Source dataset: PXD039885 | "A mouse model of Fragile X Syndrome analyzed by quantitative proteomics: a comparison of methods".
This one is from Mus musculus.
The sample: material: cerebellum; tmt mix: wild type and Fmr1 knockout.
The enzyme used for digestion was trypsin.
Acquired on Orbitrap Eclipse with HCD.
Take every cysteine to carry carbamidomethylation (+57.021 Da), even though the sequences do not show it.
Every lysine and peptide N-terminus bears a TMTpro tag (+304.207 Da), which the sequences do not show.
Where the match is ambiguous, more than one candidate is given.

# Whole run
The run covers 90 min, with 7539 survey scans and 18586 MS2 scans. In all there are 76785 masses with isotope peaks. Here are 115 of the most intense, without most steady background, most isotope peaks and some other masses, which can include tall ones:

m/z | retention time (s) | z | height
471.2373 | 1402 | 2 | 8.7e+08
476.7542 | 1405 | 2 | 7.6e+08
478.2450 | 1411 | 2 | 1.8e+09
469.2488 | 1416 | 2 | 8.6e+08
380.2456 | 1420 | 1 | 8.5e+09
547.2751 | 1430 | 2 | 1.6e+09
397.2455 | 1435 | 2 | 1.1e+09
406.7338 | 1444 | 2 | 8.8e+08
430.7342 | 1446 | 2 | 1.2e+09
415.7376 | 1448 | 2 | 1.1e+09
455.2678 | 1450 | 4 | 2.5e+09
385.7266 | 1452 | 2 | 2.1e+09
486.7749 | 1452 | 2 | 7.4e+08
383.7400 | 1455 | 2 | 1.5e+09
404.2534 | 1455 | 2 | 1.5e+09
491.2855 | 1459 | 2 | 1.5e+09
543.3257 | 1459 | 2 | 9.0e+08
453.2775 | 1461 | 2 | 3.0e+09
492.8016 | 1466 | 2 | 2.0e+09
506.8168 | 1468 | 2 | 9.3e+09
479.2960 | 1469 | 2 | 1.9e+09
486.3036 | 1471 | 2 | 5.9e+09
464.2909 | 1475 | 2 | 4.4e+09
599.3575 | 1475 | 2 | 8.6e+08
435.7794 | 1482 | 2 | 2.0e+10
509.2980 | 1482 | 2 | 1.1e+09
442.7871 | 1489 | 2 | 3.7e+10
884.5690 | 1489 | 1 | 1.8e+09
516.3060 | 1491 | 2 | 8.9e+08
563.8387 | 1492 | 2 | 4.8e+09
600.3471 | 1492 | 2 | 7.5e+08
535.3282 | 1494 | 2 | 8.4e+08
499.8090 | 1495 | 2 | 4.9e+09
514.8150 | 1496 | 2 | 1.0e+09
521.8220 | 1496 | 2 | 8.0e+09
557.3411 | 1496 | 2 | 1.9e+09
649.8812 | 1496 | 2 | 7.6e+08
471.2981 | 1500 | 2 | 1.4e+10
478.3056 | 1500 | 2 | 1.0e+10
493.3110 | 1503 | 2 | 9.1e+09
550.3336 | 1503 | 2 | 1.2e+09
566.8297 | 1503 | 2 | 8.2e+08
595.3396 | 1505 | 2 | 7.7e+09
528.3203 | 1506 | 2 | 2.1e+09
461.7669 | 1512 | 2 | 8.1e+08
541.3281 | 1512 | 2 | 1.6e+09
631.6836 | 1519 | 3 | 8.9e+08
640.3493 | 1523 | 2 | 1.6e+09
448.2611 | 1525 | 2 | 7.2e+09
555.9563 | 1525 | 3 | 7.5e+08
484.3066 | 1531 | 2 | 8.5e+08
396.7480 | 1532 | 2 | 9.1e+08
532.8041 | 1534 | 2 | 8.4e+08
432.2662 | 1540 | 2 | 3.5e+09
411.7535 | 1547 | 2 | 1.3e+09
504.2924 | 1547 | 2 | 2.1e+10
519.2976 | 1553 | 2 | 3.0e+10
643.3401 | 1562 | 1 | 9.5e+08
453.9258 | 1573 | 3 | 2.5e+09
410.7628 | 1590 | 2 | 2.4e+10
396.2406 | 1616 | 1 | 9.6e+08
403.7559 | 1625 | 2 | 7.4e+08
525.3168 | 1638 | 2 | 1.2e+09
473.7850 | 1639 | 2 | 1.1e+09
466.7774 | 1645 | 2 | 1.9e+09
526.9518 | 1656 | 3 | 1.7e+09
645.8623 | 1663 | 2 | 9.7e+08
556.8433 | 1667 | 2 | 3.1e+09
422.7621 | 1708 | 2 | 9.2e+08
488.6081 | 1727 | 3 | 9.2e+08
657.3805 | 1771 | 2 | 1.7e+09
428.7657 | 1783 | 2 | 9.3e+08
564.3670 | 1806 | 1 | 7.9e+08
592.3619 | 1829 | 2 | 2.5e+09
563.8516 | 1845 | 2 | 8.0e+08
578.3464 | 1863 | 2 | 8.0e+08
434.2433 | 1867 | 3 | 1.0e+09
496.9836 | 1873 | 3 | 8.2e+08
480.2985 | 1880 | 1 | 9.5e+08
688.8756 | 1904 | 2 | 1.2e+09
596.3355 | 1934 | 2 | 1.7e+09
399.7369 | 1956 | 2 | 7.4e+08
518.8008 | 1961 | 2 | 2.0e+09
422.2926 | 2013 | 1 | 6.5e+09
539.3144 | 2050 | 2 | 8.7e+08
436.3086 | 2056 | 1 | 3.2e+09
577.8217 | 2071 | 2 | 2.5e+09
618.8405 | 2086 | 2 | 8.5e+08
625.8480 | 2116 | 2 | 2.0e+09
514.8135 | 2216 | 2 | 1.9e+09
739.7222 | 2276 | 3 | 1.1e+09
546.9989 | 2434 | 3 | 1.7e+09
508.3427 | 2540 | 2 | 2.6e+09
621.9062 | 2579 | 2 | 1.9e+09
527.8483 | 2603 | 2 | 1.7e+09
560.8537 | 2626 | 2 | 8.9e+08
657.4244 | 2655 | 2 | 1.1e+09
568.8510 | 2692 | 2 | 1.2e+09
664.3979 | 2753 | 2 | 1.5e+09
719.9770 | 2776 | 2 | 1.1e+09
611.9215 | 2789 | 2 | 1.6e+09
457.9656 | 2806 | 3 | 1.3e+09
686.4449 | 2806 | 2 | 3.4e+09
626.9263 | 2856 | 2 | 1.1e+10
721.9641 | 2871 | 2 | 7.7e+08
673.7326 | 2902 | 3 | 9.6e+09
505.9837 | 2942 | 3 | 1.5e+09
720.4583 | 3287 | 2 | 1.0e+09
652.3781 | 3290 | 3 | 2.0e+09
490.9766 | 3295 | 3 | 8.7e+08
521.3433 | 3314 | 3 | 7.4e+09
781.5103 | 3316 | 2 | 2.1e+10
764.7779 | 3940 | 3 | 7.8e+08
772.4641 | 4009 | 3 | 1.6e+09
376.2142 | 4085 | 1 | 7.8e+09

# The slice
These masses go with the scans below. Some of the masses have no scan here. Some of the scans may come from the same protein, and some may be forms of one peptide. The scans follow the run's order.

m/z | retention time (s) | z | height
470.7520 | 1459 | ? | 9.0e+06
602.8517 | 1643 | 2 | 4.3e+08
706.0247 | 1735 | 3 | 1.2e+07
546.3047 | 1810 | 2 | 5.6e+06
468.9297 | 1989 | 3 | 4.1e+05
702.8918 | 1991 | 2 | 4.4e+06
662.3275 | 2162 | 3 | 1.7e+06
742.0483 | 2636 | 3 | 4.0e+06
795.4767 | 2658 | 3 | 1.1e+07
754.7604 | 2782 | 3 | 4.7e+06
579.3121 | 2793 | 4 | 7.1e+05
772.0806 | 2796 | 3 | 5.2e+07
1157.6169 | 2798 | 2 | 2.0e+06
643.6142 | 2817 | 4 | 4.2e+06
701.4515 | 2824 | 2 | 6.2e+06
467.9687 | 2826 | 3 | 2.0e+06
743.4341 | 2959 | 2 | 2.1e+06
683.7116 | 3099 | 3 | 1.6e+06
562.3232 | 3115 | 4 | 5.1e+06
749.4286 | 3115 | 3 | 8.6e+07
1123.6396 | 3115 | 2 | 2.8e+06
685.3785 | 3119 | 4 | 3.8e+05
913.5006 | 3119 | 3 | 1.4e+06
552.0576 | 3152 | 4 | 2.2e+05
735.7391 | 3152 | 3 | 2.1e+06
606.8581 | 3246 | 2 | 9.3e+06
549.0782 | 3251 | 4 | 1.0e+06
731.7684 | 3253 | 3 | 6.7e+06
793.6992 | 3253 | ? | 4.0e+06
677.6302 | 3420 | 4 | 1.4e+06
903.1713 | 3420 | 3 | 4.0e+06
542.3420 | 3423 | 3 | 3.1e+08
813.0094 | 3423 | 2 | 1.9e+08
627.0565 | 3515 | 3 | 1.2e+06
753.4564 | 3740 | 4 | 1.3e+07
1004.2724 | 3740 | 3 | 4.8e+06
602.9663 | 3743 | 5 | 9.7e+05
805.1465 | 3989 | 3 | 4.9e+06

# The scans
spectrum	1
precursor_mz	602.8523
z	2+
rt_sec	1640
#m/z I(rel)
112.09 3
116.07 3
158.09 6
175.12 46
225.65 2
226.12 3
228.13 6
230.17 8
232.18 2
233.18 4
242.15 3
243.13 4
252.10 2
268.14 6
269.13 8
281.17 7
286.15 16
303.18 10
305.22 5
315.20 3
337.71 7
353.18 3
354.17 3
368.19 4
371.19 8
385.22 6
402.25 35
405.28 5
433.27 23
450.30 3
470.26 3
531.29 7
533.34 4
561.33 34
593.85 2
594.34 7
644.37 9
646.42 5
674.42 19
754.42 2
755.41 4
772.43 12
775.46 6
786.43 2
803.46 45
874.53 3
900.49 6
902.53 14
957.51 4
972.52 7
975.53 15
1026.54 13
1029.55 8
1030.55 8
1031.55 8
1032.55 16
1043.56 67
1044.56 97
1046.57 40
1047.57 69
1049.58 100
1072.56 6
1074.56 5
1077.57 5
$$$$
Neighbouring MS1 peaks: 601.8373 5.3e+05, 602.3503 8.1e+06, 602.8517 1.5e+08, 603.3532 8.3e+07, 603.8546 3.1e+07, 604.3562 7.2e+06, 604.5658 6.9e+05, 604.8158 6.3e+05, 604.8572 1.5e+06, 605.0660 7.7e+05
Identified fragments: 175.12 y1+, 303.18 y2+, 402.25 y3+, 531.29 y4+, 644.37 y5+, 772.43 y6+, 433.27 b1+, 561.33 b2+, 674.42 b3+, 803.46 b4+, 902.53 b5+, 158.09 y1-NH3+, 286.15 y2-NH3+, 385.22 y3-NH3+, 754.42 y6-H2O+, 755.41 y6-NH3+, 786.43 b4-NH3+, 405.28 a1+, 533.34 a2+, 646.42 a3+, 775.46 a4+, 874.53 a5+, 593.85 prec-H2O++, 594.34 prec-NH3++, 353.18 int(QLE-H2O), 371.19 int(QLE), 470.26 int(QLEV), 112.09 R-NH3 immonium, 305.22 cleaved tag
Top hit: QQLEVQR
Chance of being right: 99%

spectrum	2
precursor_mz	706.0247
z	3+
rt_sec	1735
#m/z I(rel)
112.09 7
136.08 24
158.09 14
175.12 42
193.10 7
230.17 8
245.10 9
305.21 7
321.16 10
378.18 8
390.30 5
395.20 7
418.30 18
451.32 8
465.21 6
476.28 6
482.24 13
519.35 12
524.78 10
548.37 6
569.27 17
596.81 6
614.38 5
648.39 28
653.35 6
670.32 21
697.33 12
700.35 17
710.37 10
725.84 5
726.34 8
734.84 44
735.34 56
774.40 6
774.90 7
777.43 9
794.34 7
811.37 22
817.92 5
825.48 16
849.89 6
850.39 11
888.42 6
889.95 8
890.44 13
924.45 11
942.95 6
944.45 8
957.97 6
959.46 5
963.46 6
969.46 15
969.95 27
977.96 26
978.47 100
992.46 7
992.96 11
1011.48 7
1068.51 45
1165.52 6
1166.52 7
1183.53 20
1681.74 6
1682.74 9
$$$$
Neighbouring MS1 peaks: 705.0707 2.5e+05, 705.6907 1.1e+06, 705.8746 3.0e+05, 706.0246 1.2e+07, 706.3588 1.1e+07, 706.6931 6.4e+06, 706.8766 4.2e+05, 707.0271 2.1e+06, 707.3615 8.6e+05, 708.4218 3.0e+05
Identified fragments: 175.12 y1+, 395.20 y3+, 482.24 y4+, 569.27 y5+, 697.33 y6+, 811.37 y7+, 924.45 y8+, 1011.48 y9+, 1068.51 y10+, 1183.53 y11+, 670.32 y12++, 734.84 y13++, 849.89 y15++, 418.30 b1+, 519.35 b2+, 648.39 b3+, 777.43 b4+, 524.78 b6++, 596.81 b8++, 653.35 b9++, 710.37 b10++, 774.40 b11++, 817.92 b12++, 889.95 b14++, 158.09 y1-NH3+, 321.16 y2-NH3+, 378.18 y3-NH3+, 465.21 y4-NH3+, 794.34 y7-NH3+, 1165.52 y11-H2O+, 1166.52 y11-NH3+, 725.84 y13-H2O++, 1681.74 y15-NH3+, 390.30 a1+, 700.35 prec-NH3+++, 112.09 R-NH3 immonium, 136.08 Y immonium, 305.21 cleaved tag, 726.34 y13-H2O++ 13C, 735.34 y13++ 13C, 774.90 b11++ 13C, 850.39 y15++ 13C, 890.44 b14++ 13C, 1682.74 y15-NH3+ 13C
Top hit: LTEERDGSLNQSSGYR
Chance of being right: 99%

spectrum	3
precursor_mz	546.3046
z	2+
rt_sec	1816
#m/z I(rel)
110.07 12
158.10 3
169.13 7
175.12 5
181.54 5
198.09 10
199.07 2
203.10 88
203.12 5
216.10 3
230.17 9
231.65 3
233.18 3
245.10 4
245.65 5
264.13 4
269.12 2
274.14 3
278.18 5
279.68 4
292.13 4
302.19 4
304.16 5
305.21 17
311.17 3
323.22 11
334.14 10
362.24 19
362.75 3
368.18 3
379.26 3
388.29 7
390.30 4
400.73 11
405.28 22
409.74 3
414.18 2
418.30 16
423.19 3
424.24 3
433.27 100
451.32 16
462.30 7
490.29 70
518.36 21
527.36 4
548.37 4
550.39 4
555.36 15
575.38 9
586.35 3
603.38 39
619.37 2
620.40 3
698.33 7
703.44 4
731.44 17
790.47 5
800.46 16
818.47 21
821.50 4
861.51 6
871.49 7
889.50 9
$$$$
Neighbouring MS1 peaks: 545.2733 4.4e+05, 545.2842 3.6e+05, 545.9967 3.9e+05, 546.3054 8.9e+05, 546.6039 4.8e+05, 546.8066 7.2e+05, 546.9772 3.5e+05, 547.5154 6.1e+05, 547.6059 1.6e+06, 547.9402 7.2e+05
Identified fragments: 203.10 y2+, 274.14 y3+, 362.24 b1+, 490.29 b2+, 603.38 b3+, 731.44 b4+, 818.47 b5+, 889.50 b6+, 586.35 b3-NH3+, 800.46 b5-H2O+, 871.49 b6-H2O+, 462.30 a2+, 575.38 a3+, 703.44 a4+, 790.47 a5+, 861.51 a6+, 198.09 int(QS-H2O), 216.10 int(QS), 305.21 cleaved tag
Top hit: GQLQSAPS
Chance of being right: 99%

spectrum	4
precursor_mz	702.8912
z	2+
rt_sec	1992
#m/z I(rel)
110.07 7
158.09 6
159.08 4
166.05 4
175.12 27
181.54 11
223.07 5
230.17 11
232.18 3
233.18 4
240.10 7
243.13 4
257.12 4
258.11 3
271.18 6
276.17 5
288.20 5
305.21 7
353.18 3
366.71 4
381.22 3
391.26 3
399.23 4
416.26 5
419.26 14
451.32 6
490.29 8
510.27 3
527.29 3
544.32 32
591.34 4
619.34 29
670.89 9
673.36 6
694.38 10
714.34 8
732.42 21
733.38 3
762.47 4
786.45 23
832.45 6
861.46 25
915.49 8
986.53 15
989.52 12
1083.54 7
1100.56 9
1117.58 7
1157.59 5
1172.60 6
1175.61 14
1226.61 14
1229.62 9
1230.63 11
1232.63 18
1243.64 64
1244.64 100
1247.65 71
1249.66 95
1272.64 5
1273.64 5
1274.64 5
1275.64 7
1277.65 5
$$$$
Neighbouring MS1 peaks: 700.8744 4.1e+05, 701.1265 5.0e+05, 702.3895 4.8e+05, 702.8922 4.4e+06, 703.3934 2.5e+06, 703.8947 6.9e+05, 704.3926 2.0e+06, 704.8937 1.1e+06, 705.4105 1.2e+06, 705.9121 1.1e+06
Identified fragments: 175.12 y1+, 288.20 y2+, 416.26 y3+, 544.32 y4+, 673.36 y5+, 786.45 y6+, 915.49 y7+, 986.53 y8+, 419.26 b1+, 490.29 b2+, 619.34 b3+, 732.42 b4+, 861.46 b5+, 989.52 b6+, 1117.58 b7+, 158.09 y1-NH3+, 271.18 y2-NH3+, 399.23 y3-NH3+, 527.29 y4-NH3+, 391.26 a1+, 591.34 a3+, 694.38 prec-NH3++, 305.21 cleaved tag
Top hit: NAELEQQLR
Chance of being right: 99%

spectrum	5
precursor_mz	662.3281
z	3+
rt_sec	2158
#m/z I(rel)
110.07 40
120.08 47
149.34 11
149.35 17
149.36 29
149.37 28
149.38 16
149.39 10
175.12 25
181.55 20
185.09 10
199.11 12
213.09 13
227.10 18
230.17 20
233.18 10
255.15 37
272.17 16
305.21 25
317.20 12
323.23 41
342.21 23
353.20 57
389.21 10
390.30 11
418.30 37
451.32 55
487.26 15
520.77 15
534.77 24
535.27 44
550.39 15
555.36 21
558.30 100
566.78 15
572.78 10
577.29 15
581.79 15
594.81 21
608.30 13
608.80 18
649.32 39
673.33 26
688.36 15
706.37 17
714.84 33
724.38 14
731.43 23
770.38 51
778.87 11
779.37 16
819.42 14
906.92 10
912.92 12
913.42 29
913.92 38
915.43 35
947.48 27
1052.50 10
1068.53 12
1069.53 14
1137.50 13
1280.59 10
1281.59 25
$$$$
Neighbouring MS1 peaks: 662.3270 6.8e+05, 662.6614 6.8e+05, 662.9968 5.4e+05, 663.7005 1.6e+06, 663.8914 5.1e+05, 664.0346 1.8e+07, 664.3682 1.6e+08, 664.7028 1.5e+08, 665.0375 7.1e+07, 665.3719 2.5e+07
Identified fragments: 175.12 y1+, 272.17 y2+, 487.26 y5+, 558.30 y6+, 673.33 y7+, 770.38 y8+, 1280.59 y12+, 353.20 b3++, 1068.53 b6+, 534.77 b6++, 608.30 b7++, 255.15 y2-NH3+, 688.36 b3-NH3+, 120.08 F immonium, 305.21 cleaved tag, 608.80 b7++ 13C, 1069.53 b6+ 13C
Top hit: REDFSEFPDAGASPR
Chance of being right: 99%
Looks chimeric with: ASSSSASSAGALESSLDR [z=3] - 577.29 y5+, 724.38 b5+, 819.42 y7+, 947.48 y9+

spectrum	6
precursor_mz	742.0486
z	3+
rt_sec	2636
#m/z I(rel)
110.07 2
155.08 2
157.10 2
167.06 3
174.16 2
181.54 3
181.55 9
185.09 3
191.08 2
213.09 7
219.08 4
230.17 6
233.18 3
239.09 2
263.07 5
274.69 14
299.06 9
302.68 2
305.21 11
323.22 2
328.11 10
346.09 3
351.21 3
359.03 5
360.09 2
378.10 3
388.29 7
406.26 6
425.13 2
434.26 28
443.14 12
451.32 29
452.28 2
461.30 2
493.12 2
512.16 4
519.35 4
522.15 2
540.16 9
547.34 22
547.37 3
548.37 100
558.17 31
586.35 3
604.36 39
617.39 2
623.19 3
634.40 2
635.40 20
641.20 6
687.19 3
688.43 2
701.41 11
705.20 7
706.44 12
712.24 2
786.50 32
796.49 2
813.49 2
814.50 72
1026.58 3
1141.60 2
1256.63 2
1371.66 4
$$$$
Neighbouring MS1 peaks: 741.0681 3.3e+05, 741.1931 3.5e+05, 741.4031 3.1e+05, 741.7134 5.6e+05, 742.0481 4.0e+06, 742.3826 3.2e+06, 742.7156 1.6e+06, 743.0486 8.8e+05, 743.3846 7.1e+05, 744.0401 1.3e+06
Identified fragments: 451.32 y1+, 548.37 y2+, 274.69 y2++, 635.40 y3+, 706.44 y4+, 434.26 b1+, 547.34 b2+, 604.36 b3+, 701.41 b4+, 814.50 b5+, 1026.58 b7+, 1141.60 b8+, 1256.63 b9+, 1371.66 b10+, 617.39 y3-H2O+, 688.43 y4-H2O+, 586.35 b3-H2O+, 796.49 b5-H2O+, 406.26 a1+, 519.35 a2+, 786.50 a5+, 155.08 int(GP), 157.10 int(SP-CO), 185.09 int(SP), 191.08 int(M(ox)A-CO), 213.09 int(PD), 219.08 int(M(ox)A), 263.07 int(DM(ox)), 328.11 int(PDD), 346.09 int(DDD), 378.10 int(DDM(ox)), 443.14 int(PDDD), 493.12 int(DDDM(ox)), 558.17 int(PDDDD), 705.20 int(PDDDDM(ox)), 305.21 cleaved tag
Top hit: ELGPLPDDDDM(ox)ASPK
Chance of being right: 99%

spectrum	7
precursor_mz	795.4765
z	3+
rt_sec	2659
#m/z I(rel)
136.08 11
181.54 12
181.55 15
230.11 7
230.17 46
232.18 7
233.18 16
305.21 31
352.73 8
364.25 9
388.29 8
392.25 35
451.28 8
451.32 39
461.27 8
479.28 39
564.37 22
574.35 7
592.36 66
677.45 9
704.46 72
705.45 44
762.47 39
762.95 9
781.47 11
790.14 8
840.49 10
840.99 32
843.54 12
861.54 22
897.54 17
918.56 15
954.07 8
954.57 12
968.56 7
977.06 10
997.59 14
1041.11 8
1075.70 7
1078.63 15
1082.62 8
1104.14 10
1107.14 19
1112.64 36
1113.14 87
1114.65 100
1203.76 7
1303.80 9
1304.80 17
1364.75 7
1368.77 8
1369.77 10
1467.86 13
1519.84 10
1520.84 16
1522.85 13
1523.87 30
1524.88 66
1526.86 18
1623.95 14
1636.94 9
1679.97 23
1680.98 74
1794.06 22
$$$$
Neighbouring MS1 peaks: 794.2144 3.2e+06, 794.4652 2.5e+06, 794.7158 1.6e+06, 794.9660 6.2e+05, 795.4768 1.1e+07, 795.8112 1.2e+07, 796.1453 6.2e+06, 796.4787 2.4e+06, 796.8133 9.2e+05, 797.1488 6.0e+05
Identified fragments: 451.32 y1+, 704.46 y4+, 352.73 y4++, 1303.80 y9+, 1679.97 y13+, 840.49 y13++, 392.25 b1+, 479.28 b2+, 592.36 b3+, 705.45 b4+, 762.47 b5+, 861.54 b6+, 918.56 b7+, 461.27 b2-H2O+, 574.35 b3-H2O+, 364.25 a1+, 451.28 a2+, 564.37 a3+, 677.45 a4+, 230.11 int(TQ), 136.08 Y immonium, 305.21 cleaved tag
Top hit: SSLIGVGYTQTLRPGVK
Chance of being right: 99%

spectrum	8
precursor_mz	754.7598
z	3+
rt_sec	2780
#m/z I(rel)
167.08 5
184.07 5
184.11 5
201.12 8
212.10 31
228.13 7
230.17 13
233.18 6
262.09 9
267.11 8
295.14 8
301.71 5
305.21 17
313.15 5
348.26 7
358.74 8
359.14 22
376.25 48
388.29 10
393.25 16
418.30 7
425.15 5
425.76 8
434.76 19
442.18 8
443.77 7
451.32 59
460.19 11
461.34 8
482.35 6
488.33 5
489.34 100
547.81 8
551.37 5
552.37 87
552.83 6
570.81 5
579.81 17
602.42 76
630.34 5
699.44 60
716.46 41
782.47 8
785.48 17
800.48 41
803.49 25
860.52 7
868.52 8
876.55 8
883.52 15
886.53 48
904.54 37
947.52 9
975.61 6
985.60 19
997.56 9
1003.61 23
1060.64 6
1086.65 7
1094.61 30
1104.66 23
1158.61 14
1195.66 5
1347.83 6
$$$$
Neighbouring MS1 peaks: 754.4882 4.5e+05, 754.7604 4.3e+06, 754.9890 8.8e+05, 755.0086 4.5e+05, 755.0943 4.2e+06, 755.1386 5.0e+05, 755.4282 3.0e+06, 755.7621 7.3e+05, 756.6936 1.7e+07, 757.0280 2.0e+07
Identified fragments: 451.32 y1+, 552.37 y2+, 699.44 y3+, 800.48 y4+, 947.52 y5+, 1158.61 y7+, 579.81 y7++, 630.34 y8++, 376.25 b1+, 489.34 b2+, 602.42 b3+, 716.46 b4+, 803.49 b5+, 904.54 b6+, 1003.61 b7+, 1104.66 b8+, 782.47 y4-H2O+, 883.52 y5-CH4SO+, 997.56 y6-CH4SO+, 1094.61 y7-CH4SO+, 547.81 y7-CH4SO++, 570.81 y7-H2O++, 1195.66 y8-CH4SO+, 785.48 b5-H2O+, 886.53 b6-H2O+, 985.60 b7-H2O+, 1086.65 b8-H2O+, 348.26 a1+, 461.34 a2+, 876.55 a6+, 975.61 a7+, 184.11 int(PN-CO), 201.12 int(TV), 212.10 int(PN), 228.13 int(IN), 262.09 int(NM(ox)), 295.14 int(TPN-H2O), 313.15 int(TPN), 359.14 int(PNM(ox)), 460.19 int(TPNM(ox)), 305.21 cleaved tag
Top hit: AIINSTVTPNM(ox)TFTK
Chance of being right: 99%

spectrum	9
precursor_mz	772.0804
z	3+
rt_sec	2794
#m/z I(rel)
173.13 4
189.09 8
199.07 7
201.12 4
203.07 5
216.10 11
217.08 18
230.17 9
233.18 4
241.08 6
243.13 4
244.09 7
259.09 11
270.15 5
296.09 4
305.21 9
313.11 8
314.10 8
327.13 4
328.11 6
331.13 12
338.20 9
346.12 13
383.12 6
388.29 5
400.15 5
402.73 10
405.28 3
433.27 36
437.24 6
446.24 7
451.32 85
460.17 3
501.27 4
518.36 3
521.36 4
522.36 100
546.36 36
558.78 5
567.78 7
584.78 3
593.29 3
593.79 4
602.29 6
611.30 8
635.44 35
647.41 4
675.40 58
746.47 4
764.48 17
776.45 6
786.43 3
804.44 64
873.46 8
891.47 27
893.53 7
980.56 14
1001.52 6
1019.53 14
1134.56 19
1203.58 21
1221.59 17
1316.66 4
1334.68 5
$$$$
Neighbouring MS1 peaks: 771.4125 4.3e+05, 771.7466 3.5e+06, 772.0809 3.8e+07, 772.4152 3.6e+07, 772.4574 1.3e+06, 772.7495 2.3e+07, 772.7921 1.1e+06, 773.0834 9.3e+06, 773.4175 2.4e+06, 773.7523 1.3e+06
Identified fragments: 451.32 y1+, 522.36 y2+, 635.44 y3+, 764.48 y4+, 893.53 y5+, 980.56 y6+, 433.27 b1+, 546.36 b2+, 675.40 b3+, 804.44 b4+, 891.47 b5+, 1019.53 b6+, 1134.56 b7+, 1221.59 b8+, 1334.68 b9+, 746.47 y4-H2O+, 786.43 b4-H2O+, 873.46 b5-H2O+, 1001.52 b6-H2O+, 1203.58 b8-H2O+, 1316.66 b9-H2O+, 405.28 a1+, 518.36 a2+, 647.41 a3+, 776.45 a4+, 173.13 int(SL-CO), 189.09 int(ES-CO), 199.07 int(ES-H2O), 201.12 int(SL), 203.07 int(DS), 216.10 int(SQ), 217.08 int(ES), 241.08 int(EE-H2O), 243.13 int(LE), 244.09 int(QD), 259.09 int(EE), 313.11 int(SQD-H2O), 328.11 int(EES-H2O), 331.13 int(SQD), 346.12 int(EES), 460.17 int(ESQD), 305.21 cleaved tag
Top hit: QLEESQDSLSEELAK
Chance of being right: 99%

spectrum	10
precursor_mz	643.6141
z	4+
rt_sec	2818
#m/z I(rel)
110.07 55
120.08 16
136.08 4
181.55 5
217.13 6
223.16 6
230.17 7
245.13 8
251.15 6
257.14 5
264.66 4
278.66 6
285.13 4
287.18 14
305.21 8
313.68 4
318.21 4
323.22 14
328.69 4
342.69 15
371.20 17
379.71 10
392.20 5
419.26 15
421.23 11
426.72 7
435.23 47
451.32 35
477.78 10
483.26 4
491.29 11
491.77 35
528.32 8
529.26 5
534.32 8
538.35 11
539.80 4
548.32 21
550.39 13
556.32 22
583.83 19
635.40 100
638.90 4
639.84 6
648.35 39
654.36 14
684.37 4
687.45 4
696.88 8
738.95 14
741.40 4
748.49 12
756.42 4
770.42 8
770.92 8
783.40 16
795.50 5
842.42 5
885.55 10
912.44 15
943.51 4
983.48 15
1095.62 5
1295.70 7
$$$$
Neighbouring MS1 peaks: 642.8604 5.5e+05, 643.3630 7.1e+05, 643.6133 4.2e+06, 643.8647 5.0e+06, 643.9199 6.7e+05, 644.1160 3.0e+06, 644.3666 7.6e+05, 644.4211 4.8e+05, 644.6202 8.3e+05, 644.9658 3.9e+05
Identified fragments: 451.32 y1+, 538.35 y2+, 635.40 y3+, 318.21 y3++, 748.49 y4+, 885.55 y5+, 419.26 b1+, 556.32 b2+, 278.66 b2++, 684.37 b3+, 342.69 b3++, 741.40 b4+, 371.20 b4++, 435.23 b5++, 491.77 b6++, 1095.62 b7+, 548.32 b7++, 583.83 b8++, 1295.70 b9+, 648.35 b9++, 696.88 b10++, 770.42 b11++, 426.72 b5-NH3++, 483.26 b6-NH3++, 539.80 b7-NH3++, 639.84 b9-NH3++, 528.32 a2+, 217.13 int(PF-CO), 223.16 int(HL-CO), 245.13 int(PF), 251.15 int(HL), 257.14 int(FH-CO), 285.13 int(FH), 392.20 int(PFF), 529.26 int(PFFH), 110.07 H immonium, 120.08 F immonium, 305.21 cleaved tag, 770.92 b11++ 13C
Top hit: NHQGQLIAEPFFHLPSK
Chance of being right: 99%

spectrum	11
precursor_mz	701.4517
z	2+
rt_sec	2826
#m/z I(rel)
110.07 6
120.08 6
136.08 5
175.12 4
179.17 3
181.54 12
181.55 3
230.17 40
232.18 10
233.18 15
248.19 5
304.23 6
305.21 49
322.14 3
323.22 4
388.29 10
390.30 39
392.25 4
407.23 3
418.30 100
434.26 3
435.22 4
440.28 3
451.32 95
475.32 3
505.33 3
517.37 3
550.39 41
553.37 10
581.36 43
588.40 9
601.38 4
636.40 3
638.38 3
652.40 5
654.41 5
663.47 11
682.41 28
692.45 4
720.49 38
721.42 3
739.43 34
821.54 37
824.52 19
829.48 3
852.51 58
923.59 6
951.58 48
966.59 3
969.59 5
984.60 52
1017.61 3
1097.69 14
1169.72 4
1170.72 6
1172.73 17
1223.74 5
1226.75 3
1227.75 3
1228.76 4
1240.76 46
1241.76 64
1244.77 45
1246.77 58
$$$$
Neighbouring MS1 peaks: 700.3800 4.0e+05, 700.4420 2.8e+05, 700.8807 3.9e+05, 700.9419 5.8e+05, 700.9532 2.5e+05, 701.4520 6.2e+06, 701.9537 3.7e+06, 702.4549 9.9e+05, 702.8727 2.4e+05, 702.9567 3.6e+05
Identified fragments: 451.32 y1+, 550.39 y2+, 663.47 y3+, 720.49 y4+, 821.54 y5+, 984.60 y6+, 418.30 b1+, 581.36 b2+, 682.41 b3+, 739.43 b4+, 852.51 b5+, 951.58 b6+, 966.59 y6-H2O+, 721.42 b4-H2O+, 390.30 a1+, 553.37 a2+, 654.41 a3+, 824.52 a5+, 923.59 a6+, 692.45 prec-H2O++, 322.14 int(YTG), 435.22 int(YTGL), 136.08 Y immonium, 305.21 cleaved tag
Top hit: LYTGLVK
Chance of being right: 99%

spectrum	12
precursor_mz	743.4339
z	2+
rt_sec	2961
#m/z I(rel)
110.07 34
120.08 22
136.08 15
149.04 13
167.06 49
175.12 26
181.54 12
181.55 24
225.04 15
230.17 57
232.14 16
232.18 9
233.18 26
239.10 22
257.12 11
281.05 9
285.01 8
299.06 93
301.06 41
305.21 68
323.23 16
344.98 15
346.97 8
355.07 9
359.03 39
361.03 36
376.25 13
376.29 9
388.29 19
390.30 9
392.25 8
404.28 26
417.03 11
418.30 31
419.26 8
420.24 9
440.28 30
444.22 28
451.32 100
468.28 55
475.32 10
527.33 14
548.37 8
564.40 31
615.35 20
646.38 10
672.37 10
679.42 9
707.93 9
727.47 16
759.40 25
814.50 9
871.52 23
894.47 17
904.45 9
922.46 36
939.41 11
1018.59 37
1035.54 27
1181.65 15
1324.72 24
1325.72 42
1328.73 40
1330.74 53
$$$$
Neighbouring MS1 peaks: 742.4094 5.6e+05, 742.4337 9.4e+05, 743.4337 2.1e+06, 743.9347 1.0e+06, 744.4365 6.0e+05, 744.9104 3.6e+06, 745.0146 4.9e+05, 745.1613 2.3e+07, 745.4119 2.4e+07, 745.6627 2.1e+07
Identified fragments: 451.32 y1+, 564.40 y2+, 727.47 y3+, 814.50 y4+, 871.52 y5+, 1018.59 y6+, 468.28 b1+, 615.35 b2+, 672.37 b3+, 759.40 b4+, 922.46 b5+, 1035.54 b6+, 904.45 b5-H2O+, 440.28 a1+, 894.47 a5+, 120.08 F immonium, 136.08 Y immonium, 305.21 cleaved tag
Top hit: YFGSYLK
Chance of being right: 99%

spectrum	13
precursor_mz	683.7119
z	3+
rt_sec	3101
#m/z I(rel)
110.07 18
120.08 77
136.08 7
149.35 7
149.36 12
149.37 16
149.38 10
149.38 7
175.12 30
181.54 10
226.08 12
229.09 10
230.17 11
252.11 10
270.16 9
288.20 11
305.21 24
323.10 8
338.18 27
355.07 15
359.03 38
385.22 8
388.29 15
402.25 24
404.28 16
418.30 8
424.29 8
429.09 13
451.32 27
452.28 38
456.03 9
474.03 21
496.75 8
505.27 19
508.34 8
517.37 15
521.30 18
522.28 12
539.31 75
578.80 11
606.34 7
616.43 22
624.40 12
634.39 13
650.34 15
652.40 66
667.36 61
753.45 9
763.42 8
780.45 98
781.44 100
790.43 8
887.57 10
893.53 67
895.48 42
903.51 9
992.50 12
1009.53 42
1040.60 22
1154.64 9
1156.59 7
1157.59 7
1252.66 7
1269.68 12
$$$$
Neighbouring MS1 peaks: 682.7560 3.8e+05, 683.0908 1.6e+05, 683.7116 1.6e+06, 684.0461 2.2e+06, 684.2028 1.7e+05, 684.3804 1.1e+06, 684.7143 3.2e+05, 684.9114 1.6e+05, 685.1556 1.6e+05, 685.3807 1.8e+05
Identified fragments: 175.12 y1+, 288.20 y2+, 402.25 y3+, 270.16 y4++, 667.36 y5+, 780.45 y6+, 893.53 y7+, 1040.60 y8+, 1154.64 y9+, 452.28 b1+, 539.31 b2+, 652.40 b3+, 781.44 b4+, 895.48 b5+, 1009.53 b6+, 1156.59 b7+, 1269.68 b8+, 385.22 y3-NH3+, 522.28 y4-NH3+, 650.34 y5-NH3+, 521.30 b2-H2O+, 634.39 b3-H2O+, 992.50 b6-NH3+, 1252.66 b8-NH3+, 424.29 a1+, 624.40 a3+, 753.45 a4+, 229.09 int(NN), 252.11 int(HN), 110.07 H immonium, 120.08 F immonium, 305.21 cleaved tag, 1157.59 b7+ 13C
Top hit: FSLENNFLLQHNIR
Chance of being right: 99%

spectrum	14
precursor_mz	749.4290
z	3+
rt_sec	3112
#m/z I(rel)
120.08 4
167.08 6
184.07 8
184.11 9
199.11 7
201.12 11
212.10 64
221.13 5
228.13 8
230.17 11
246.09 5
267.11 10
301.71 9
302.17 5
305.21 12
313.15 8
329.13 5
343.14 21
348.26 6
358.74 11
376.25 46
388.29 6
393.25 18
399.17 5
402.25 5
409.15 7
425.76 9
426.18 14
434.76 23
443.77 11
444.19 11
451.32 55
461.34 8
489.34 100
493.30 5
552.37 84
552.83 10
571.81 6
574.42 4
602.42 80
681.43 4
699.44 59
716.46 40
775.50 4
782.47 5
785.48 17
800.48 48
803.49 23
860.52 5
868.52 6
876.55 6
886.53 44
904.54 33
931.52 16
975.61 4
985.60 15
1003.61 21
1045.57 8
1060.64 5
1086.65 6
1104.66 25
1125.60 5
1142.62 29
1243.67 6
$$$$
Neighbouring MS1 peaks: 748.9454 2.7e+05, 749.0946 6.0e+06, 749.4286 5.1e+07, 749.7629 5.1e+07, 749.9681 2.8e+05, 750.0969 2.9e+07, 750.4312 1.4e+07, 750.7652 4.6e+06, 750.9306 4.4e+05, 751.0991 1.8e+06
Compared with scan 8, this peptide measures about 15.99 Da lighter. Shared peaks include scan 8's b5+, b6+, b7+, b8+, y1+, y2+, y3+ and y4+. Moved by the same mass, divided by the ion's charge: that scan's y5+ to 931.52, y7+ to 1142.62, y7++ to 571.81.
Identified fragments: 451.32 y1+, 552.37 y2+, 699.44 y3+, 800.48 y4+, 931.52 y5+, 1045.57 y6+, 1142.62 y7+, 571.81 y7++, 1243.67 y8+, 376.25 b1+, 489.34 b2+, 602.42 b3+, 716.46 b4+, 803.49 b5+, 904.54 b6+, 1003.61 b7+, 1104.66 b8+, 681.43 y3-H2O+, 782.47 y4-H2O+, 1125.60 y7-NH3+, 785.48 b5-H2O+, 886.53 b6-H2O+, 985.60 b7-H2O+, 1086.65 b8-H2O+, 348.26 a1+, 461.34 a2+, 574.42 a3+, 775.50 a5+, 876.55 a6+, 975.61 a7+, 184.11 int(PN-CO), 199.11 int(TP), 201.12 int(TV), 212.10 int(PN), 228.13 int(IN), 246.09 int(NM), 302.17 int(TVT), 313.15 int(TPN), 343.14 int(PNM), 444.19 int(TPNM), 120.08 F immonium, 305.21 cleaved tag
Top hit: AIINSTVTPNMTFTK
Chance of being right: 99%

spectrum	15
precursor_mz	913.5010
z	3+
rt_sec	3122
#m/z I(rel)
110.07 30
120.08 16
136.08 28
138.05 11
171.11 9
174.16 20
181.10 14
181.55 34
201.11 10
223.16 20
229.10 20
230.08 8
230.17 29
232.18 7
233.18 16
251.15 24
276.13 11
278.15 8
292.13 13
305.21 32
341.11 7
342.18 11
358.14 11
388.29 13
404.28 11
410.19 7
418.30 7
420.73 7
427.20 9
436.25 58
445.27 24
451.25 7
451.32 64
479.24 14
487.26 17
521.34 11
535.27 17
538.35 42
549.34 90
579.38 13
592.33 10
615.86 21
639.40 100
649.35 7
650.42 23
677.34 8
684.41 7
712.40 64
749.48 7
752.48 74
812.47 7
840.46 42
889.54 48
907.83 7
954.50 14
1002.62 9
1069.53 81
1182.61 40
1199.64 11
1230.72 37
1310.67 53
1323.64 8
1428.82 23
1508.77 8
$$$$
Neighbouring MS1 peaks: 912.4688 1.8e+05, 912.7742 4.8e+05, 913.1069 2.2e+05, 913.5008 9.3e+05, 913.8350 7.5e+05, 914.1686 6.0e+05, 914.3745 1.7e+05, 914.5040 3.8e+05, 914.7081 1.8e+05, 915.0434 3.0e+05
Identified fragments: 451.32 y1+, 538.35 y2+, 639.40 y3+, 752.48 y4+, 889.54 y5+, 445.27 y5++, 1002.62 y6+, 1230.72 y8+, 615.86 y8++, 1428.82 y10+, 436.25 b1+, 549.34 b2+, 712.40 b3+, 840.46 b4+, 954.50 b5+, 1069.53 b6+, 1182.61 b7+, 1310.67 b8+, 1508.77 b10+, 521.34 a2+, 684.41 a3+, 812.47 a4+, 907.83 prec-NH3+++, 201.11 int(PM-CO), 223.16 int(LH-CO), 229.10 int(PM), 230.08 int(ND), 251.15 int(LH), 292.13 int(YQ), 342.18 int(PML), 358.14 int(QND), 427.20 int(PTPM), 479.24 int(PMLH), 592.33 int(PMLHL), 677.34 int(PTPMLH), 110.07 H immonium, 136.08 Y immonium, 305.21 cleaved tag
Top hit: MLYQNDLQPTPMLHLTSK
Chance of being right: 99%

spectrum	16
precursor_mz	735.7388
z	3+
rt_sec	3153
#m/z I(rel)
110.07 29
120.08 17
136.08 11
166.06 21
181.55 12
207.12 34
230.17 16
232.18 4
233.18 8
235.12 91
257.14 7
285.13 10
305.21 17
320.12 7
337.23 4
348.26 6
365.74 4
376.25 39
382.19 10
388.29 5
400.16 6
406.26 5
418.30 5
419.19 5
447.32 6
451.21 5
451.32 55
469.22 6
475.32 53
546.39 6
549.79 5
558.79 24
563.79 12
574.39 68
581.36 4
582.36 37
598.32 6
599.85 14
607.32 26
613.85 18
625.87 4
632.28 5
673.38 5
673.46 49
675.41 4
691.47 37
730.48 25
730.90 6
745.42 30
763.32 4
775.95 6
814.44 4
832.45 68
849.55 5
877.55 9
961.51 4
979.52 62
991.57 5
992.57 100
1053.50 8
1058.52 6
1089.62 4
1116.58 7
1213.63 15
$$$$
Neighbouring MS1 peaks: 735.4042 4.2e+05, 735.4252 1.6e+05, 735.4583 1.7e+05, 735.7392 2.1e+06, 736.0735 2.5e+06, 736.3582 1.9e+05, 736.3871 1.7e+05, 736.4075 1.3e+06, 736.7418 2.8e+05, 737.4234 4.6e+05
Identified fragments: 451.32 y1+, 582.36 y2+, 745.42 y3+, 832.45 y4+, 979.52 y5+, 1116.58 y6+, 558.79 y6++, 1213.63 y7+, 607.32 y7++, 376.25 b1+, 475.32 b2+, 574.39 b3+, 673.46 b4+, 730.48 b5+, 877.55 b6+, 992.57 b7+, 1089.62 b8+, 613.85 b9++, 730.90 b11++, 814.44 y4-H2O+, 961.51 y5-H2O+, 549.79 y6-H2O++, 598.32 y7-H2O++, 348.26 a1+, 447.32 a2+, 546.39 a3+, 849.55 a6+, 207.12 int(PH-CO), 235.12 int(PH), 257.14 int(HF-CO), 285.13 int(HF), 320.12 int(GFD), 382.19 int(PHF), 419.19 int(VGFD), 469.22 int(PHFS), 632.28 int(PHFSY), 763.32 int(PHFSYM), 110.07 H immonium, 120.08 F immonium, 136.08 Y immonium, 305.21 cleaved tag
Top hit: AVVVGFDPHFSYMK
Chance of being right: 99%

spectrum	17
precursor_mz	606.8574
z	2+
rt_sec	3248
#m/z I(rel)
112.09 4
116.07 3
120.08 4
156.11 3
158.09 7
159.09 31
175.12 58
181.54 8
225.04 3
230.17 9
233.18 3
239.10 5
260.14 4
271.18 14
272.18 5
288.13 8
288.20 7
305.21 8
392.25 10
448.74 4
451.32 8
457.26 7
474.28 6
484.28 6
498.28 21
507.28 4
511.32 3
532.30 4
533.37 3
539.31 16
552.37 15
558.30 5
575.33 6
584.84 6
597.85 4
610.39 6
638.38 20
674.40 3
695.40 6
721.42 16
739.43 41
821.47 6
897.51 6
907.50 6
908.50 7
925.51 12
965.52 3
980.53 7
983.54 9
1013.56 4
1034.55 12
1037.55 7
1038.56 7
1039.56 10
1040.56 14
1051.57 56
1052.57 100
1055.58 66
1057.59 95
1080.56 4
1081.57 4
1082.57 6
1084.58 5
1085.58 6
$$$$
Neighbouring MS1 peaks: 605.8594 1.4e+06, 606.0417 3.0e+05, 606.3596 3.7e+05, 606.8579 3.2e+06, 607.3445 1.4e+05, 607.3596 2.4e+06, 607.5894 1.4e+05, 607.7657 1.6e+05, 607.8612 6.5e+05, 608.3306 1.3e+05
Identified fragments: 175.12 y1+, 288.20 y2+, 474.28 y3+, 575.33 y4+, 674.40 y5+, 821.47 y6+, 392.25 b1+, 539.31 b2+, 638.38 b3+, 739.43 b4+, 925.51 b5+, 158.09 y1-NH3+, 271.18 y2-NH3+, 457.26 y3-NH3+, 558.30 y4-NH3+, 721.42 b4-H2O+, 907.50 b5-H2O+, 511.32 a2+, 610.39 a3+, 897.51 a5+, 597.85 prec-H2O++, 112.09 R-NH3 immonium, 120.08 F immonium, 159.09 W immonium, 305.21 cleaved tag, 908.50 b5-H2O+ 13C
Top hit: SFVTWLR
Chance of being right: 99%

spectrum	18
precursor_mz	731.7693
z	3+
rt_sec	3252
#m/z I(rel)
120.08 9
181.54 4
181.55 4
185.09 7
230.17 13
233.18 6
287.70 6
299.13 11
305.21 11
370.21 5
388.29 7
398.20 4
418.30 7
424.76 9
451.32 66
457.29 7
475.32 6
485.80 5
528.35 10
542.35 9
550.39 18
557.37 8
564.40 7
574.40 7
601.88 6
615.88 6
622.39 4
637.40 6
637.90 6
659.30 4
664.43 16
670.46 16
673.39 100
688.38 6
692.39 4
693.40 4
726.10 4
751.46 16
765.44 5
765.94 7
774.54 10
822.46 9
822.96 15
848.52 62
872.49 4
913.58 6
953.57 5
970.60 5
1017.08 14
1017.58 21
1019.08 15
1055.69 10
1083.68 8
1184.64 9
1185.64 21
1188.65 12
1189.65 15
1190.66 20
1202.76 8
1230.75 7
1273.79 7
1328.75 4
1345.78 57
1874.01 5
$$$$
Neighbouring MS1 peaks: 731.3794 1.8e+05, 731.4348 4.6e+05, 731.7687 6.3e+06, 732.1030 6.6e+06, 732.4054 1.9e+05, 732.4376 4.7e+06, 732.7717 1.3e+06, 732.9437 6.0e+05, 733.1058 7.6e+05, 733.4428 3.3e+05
Identified fragments: 451.32 y1+, 550.39 y2+, 664.43 y3+, 751.46 y4+, 848.52 y5+, 424.76 y5++, 418.30 b1+, 574.40 b2+, 287.70 b2++, 913.58 b5+, 457.29 b5++, 970.60 b6+, 485.80 b6++, 1083.68 b7+, 542.35 b7++, 1230.75 b8+, 615.88 b8++, 1345.78 b9+, 673.39 b9++, 765.44 b11++, 822.46 b12++, 557.37 b2-NH3+, 670.46 b3-NH3+, 953.57 b6-NH3+, 1328.75 b9-NH3+, 1055.69 a7+, 1202.76 a8+, 726.10 prec-NH3+++, 185.09 int(PS), 299.13 int(PSN), 398.20 int(PSNV), 659.30 int(PEGLFD), 120.08 F immonium, 305.21 cleaved tag, 765.94 b11++ 13C, 822.96 b12++ 13C
Top hit: LRIPEGLFDPSNVK
Chance of being right: 99%

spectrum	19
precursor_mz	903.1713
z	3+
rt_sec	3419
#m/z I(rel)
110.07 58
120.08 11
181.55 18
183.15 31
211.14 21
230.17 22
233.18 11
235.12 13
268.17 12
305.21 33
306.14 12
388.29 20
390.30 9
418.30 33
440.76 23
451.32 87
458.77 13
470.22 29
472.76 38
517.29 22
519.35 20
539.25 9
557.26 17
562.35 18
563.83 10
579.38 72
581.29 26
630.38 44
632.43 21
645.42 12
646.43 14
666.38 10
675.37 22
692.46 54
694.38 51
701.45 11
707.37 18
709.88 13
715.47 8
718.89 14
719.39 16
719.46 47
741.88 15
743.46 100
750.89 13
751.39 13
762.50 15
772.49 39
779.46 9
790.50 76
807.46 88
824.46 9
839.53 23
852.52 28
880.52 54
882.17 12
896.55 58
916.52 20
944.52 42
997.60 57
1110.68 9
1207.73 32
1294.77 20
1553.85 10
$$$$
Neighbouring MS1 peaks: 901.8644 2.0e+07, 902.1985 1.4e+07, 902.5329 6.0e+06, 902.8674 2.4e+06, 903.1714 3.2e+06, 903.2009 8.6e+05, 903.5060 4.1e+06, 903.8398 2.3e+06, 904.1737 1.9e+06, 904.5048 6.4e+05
Identified fragments: 451.32 y1+, 579.38 y2+, 692.46 y3+, 839.53 y4+, 896.55 y5+, 997.60 y6+, 1110.68 y7+, 1207.73 y8+, 1294.77 y9+, 1553.85 y12+, 581.29 b2+, 694.38 b3+, 807.46 b4+, 944.52 b5+, 472.76 b5++, 707.37 b10++, 750.89 b11++, 562.35 y2-NH3+, 517.29 b2-CH4SO+, 630.38 b3-CH4SO+, 743.46 b4-CH4SO+, 880.52 b5-CH4SO+, 741.88 b11-H2O++, 666.38 a3+, 779.46 a4+, 916.52 a5+, 183.15 int(PL-CO), 211.14 int(PL), 235.12 int(HP), 268.17 int(PLG), 306.14 int(TGF), 470.22 int(PLGSD), 557.26 int(PLGSDS), 110.07 H immonium, 120.08 F immonium, 305.21 cleaved tag, 751.39 b11++ 13C
Top hit: M(ox)ELLHPLGSDSPITGFLQK
Chance of being right: 99%

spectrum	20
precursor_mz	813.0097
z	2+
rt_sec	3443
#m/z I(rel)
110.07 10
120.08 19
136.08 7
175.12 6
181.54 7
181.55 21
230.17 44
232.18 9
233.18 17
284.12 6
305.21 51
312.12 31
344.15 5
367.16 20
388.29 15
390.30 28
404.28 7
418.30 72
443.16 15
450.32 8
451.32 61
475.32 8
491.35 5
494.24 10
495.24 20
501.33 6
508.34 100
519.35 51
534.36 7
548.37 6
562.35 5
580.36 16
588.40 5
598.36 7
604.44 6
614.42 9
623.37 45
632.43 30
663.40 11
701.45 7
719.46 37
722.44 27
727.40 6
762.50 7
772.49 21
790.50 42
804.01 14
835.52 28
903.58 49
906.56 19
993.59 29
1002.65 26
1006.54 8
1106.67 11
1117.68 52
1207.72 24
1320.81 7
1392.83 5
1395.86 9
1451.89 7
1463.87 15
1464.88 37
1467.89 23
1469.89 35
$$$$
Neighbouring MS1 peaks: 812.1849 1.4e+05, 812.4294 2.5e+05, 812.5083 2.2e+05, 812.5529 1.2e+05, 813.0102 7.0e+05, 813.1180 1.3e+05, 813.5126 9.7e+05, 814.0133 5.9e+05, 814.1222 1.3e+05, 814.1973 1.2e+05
Identified fragments: 451.32 y1+, 508.34 y2+, 623.37 y3+, 722.44 y4+, 835.52 y5+, 906.56 y6+, 993.59 y7+, 1106.67 y8+, 1207.72 y9+, 418.30 b1+, 519.35 b2+, 632.43 b3+, 719.46 b4+, 790.50 b5+, 903.58 b6+, 1002.65 b7+, 1117.68 b8+, 501.33 b2-H2O+, 614.42 b3-H2O+, 701.45 b4-H2O+, 772.49 b5-H2O+, 390.30 a1+, 491.35 a2+, 604.44 a3+, 762.50 a5+, 804.01 prec-H2O++, 305.21 cleaved tag
Top hit: LTLSALVDGK
Chance of being right: 99%

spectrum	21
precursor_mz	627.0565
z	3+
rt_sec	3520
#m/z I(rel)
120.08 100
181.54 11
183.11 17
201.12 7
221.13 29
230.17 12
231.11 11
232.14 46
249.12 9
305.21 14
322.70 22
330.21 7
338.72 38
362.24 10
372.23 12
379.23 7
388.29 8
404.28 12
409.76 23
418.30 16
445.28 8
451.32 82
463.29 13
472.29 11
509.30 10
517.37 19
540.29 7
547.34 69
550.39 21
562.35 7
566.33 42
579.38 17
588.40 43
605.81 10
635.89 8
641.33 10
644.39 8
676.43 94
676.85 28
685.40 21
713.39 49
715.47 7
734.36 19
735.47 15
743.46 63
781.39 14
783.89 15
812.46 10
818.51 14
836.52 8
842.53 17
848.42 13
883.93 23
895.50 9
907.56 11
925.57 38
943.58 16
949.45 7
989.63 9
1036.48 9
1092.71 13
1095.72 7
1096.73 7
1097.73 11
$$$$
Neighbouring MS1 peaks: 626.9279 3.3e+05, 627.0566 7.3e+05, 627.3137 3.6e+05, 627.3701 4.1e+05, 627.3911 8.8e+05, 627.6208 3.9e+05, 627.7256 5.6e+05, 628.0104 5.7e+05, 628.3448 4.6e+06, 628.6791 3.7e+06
Identified fragments: 451.32 y1+, 579.38 y2+, 676.43 y3+, 338.72 y3++, 418.30 b1+, 547.34 b2+, 644.39 b3+, 743.46 b4+, 842.53 b5+, 943.58 b6+, 562.35 y2-NH3+, 330.21 y3-NH3++, 925.57 b6-H2O+, 715.47 a4+, 183.11 int(VT-H2O), 201.12 int(VT), 221.13 int(TF-CO), 231.11 int(TF-H2O), 249.12 int(TF), 120.08 F immonium, 305.21 cleaved tag
Top hit: LEPVVTFLPQK
Chance of being right: 99%

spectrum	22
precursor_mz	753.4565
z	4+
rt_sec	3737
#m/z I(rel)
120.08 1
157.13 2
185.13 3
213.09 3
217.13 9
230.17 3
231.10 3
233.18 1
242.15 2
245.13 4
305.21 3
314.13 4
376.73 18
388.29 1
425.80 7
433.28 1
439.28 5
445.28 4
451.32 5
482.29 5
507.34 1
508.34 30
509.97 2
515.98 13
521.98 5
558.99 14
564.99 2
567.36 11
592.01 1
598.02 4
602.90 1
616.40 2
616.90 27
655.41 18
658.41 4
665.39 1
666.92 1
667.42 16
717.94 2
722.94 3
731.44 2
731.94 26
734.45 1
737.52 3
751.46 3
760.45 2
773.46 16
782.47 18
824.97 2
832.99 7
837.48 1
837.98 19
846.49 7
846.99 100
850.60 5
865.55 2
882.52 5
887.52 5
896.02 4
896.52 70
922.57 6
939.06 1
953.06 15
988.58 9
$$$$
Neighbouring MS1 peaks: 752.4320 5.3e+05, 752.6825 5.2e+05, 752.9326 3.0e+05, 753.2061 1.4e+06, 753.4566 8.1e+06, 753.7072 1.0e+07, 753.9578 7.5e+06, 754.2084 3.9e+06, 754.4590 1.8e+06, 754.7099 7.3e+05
Identified fragments: 451.32 y1+, 508.34 y2+, 655.41 y3+, 376.73 y4++, 865.55 y5+, 433.28 y5++, 922.57 y6+, 737.52 b1+, 850.60 b2+, 425.80 b2++, 567.36 b5++, 616.90 b6++, 667.42 b7++, 731.94 b8++, 782.47 b9++, 846.99 b10++, 896.52 b11++, 953.06 b12++, 988.58 b13++, 734.45 y4-H2O+, 658.41 b7-H2O++, 722.94 b8-H2O++, 773.46 b9-H2O++, 837.98 b10-H2O++, 887.52 b11-H2O++, 157.13 int(IA-CO), 185.13 int(IA), 213.09 int(TE-H2O), 217.13 int(PF-CO), 231.10 int(TE), 242.15 int(ALG), 245.13 int(PF), 120.08 F immonium, 305.21 cleaved tag
Top hit: KLPGEVTETEVIALGLPFGK
Chance of being right: 99%

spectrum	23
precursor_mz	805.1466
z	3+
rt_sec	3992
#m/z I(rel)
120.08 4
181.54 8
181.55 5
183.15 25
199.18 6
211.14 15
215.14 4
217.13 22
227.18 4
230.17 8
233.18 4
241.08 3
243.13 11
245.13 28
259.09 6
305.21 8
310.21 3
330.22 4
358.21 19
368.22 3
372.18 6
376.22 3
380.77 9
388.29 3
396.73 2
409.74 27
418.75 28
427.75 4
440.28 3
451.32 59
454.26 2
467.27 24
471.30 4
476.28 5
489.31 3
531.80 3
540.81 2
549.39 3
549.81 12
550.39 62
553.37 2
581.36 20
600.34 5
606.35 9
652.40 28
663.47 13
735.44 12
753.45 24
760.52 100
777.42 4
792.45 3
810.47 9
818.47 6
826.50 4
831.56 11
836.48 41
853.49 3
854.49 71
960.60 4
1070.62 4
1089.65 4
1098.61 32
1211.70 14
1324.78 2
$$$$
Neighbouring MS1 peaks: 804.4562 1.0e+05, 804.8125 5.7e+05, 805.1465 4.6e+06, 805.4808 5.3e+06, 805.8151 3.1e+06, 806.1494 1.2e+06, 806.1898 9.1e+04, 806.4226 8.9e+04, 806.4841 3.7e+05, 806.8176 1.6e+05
Identified fragments: 451.32 y1+, 550.39 y2+, 663.47 y3+, 760.52 y4+, 380.77 y4++, 831.56 y5+, 960.60 y6+, 1089.65 y7+, 581.36 b2+, 652.40 b3+, 753.45 b4+, 854.49 b5+, 1098.61 b7+, 1211.70 b8+, 1324.78 b9+, 735.44 b4-H2O+, 836.48 b5-H2O+, 440.28 a1+, 553.37 a2+, 826.50 a5+, 1070.62 a7+, 183.15 int(PI-CO), 199.18 int(LL-CO), 211.14 int(PI), 215.14 int(LE-CO), 217.13 int(PF-CO), 227.18 int(LL), 241.08 int(EE-H2O), 243.13 int(LE), 245.13 int(PF), 259.09 int(EE), 310.21 int(PIV), 358.21 int(PFL), 372.18 int(LEE), 471.30 int(PFLL), 600.34 int(PFLLE), 120.08 F immonium, 305.21 cleaved tag
Top hit: YLATTPFLLEEAPIVK
Chance of being right: 99%

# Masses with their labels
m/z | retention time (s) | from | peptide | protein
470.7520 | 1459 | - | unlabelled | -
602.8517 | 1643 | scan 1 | QQLEVQR | Homer3
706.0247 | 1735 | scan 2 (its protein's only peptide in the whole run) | LTEERDGSLNQSSGYR | Fyn (rests on one peptide)
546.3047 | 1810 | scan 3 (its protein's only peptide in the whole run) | GQLQSAPS | Bloc1s1 (rests on one peptide)
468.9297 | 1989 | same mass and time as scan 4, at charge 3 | NAELEQQLR | Homer3
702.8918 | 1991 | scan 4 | NAELEQQLR | Homer3
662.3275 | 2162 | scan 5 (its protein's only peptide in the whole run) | REDFSEFPDAGASPR | Camta2 (rests on one peptide)
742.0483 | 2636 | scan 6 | ELGPLPDDDDM(ox)ASPK | Pbrm1
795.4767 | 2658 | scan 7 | SSLIGVGYTQTLRPGVK | Vdac2
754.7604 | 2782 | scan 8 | AIINSTVTPNM(ox)TFTK | Homer3
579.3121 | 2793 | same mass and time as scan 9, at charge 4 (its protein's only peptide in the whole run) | QLEESQDSLSEELAK | Kif5c (rests on one peptide)
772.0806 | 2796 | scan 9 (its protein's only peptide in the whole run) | QLEESQDSLSEELAK | Kif5c (rests on one peptide)
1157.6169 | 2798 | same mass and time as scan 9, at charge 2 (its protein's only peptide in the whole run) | QLEESQDSLSEELAK | Kif5c (rests on one peptide)
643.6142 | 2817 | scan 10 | NHQGQLIAEPFFHLPSK | Pbrm1
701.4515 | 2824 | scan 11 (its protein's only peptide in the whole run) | LYTGLVK | Mmaa (rests on one peptide)
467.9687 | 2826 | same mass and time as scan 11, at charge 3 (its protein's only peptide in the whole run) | LYTGLVK | Mmaa (rests on one peptide)
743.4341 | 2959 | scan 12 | YFGSYLK | Stk25
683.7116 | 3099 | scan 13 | FSLENNFLLQHNIR | Stat1
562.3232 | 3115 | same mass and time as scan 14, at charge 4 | AIINSTVTPNMTFTK | Homer3
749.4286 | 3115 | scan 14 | AIINSTVTPNMTFTK | Homer3
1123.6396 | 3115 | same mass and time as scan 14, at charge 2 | AIINSTVTPNMTFTK | Homer3
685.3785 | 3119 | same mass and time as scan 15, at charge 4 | MLYQNDLQPTPMLHLTSK | Cntn2
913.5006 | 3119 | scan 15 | MLYQNDLQPTPMLHLTSK | Cntn2
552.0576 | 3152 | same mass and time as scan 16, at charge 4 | AVVVGFDPHFSYMK | Pgp
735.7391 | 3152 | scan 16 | AVVVGFDPHFSYMK | Pgp
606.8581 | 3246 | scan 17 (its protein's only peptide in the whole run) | SFVTWLR | Sec24b (rests on one peptide)
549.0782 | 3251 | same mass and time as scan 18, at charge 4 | LRIPEGLFDPSNVK | Actl6b
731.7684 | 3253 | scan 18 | LRIPEGLFDPSNVK | Actl6b
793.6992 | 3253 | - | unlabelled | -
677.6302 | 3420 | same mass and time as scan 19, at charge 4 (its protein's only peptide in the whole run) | M(ox)ELLHPLGSDSPITGFLQK | Mcee (rests on one peptide)
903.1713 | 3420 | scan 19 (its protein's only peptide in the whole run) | M(ox)ELLHPLGSDSPITGFLQK | Mcee (rests on one peptide)
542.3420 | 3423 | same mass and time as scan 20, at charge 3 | LTLSALVDGK | Vdac2
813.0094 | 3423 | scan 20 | LTLSALVDGK | Vdac2
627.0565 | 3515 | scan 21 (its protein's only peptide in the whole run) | LEPVVTFLPQK | Wrap53 (rests on one peptide)
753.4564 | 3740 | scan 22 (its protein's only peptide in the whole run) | KLPGEVTETEVIALGLPFGK | Ptbp2 (rests on one peptide)
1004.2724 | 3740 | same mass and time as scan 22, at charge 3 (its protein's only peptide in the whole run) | KLPGEVTETEVIALGLPFGK | Ptbp2 (rests on one peptide)
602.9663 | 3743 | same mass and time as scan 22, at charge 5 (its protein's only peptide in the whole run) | KLPGEVTETEVIALGLPFGK | Ptbp2 (rests on one peptide)
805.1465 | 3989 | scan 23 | YLATTPFLLEEAPIVK | Trpm3

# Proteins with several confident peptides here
- Scans 1, 4, 8 and 14: 3 peptides of Homer protein homolog 3 (Homer3, Q99JP6). These scans cover residues 58-72, 215-221 and 299-307 of its 356 residues.
- Scans 6 and 10: 2 peptides of Protein polybromo-1 (Pbrm1, Q8BSQ9). These scans cover residues 398-414 and 624-638 of its 1634 residues.
- Scans 7 and 20: 2 peptides of Non-selective voltage-gated ion channel VDAC2 (Vdac2, Q60930). These scans cover residues 252-278 of its 295 residues.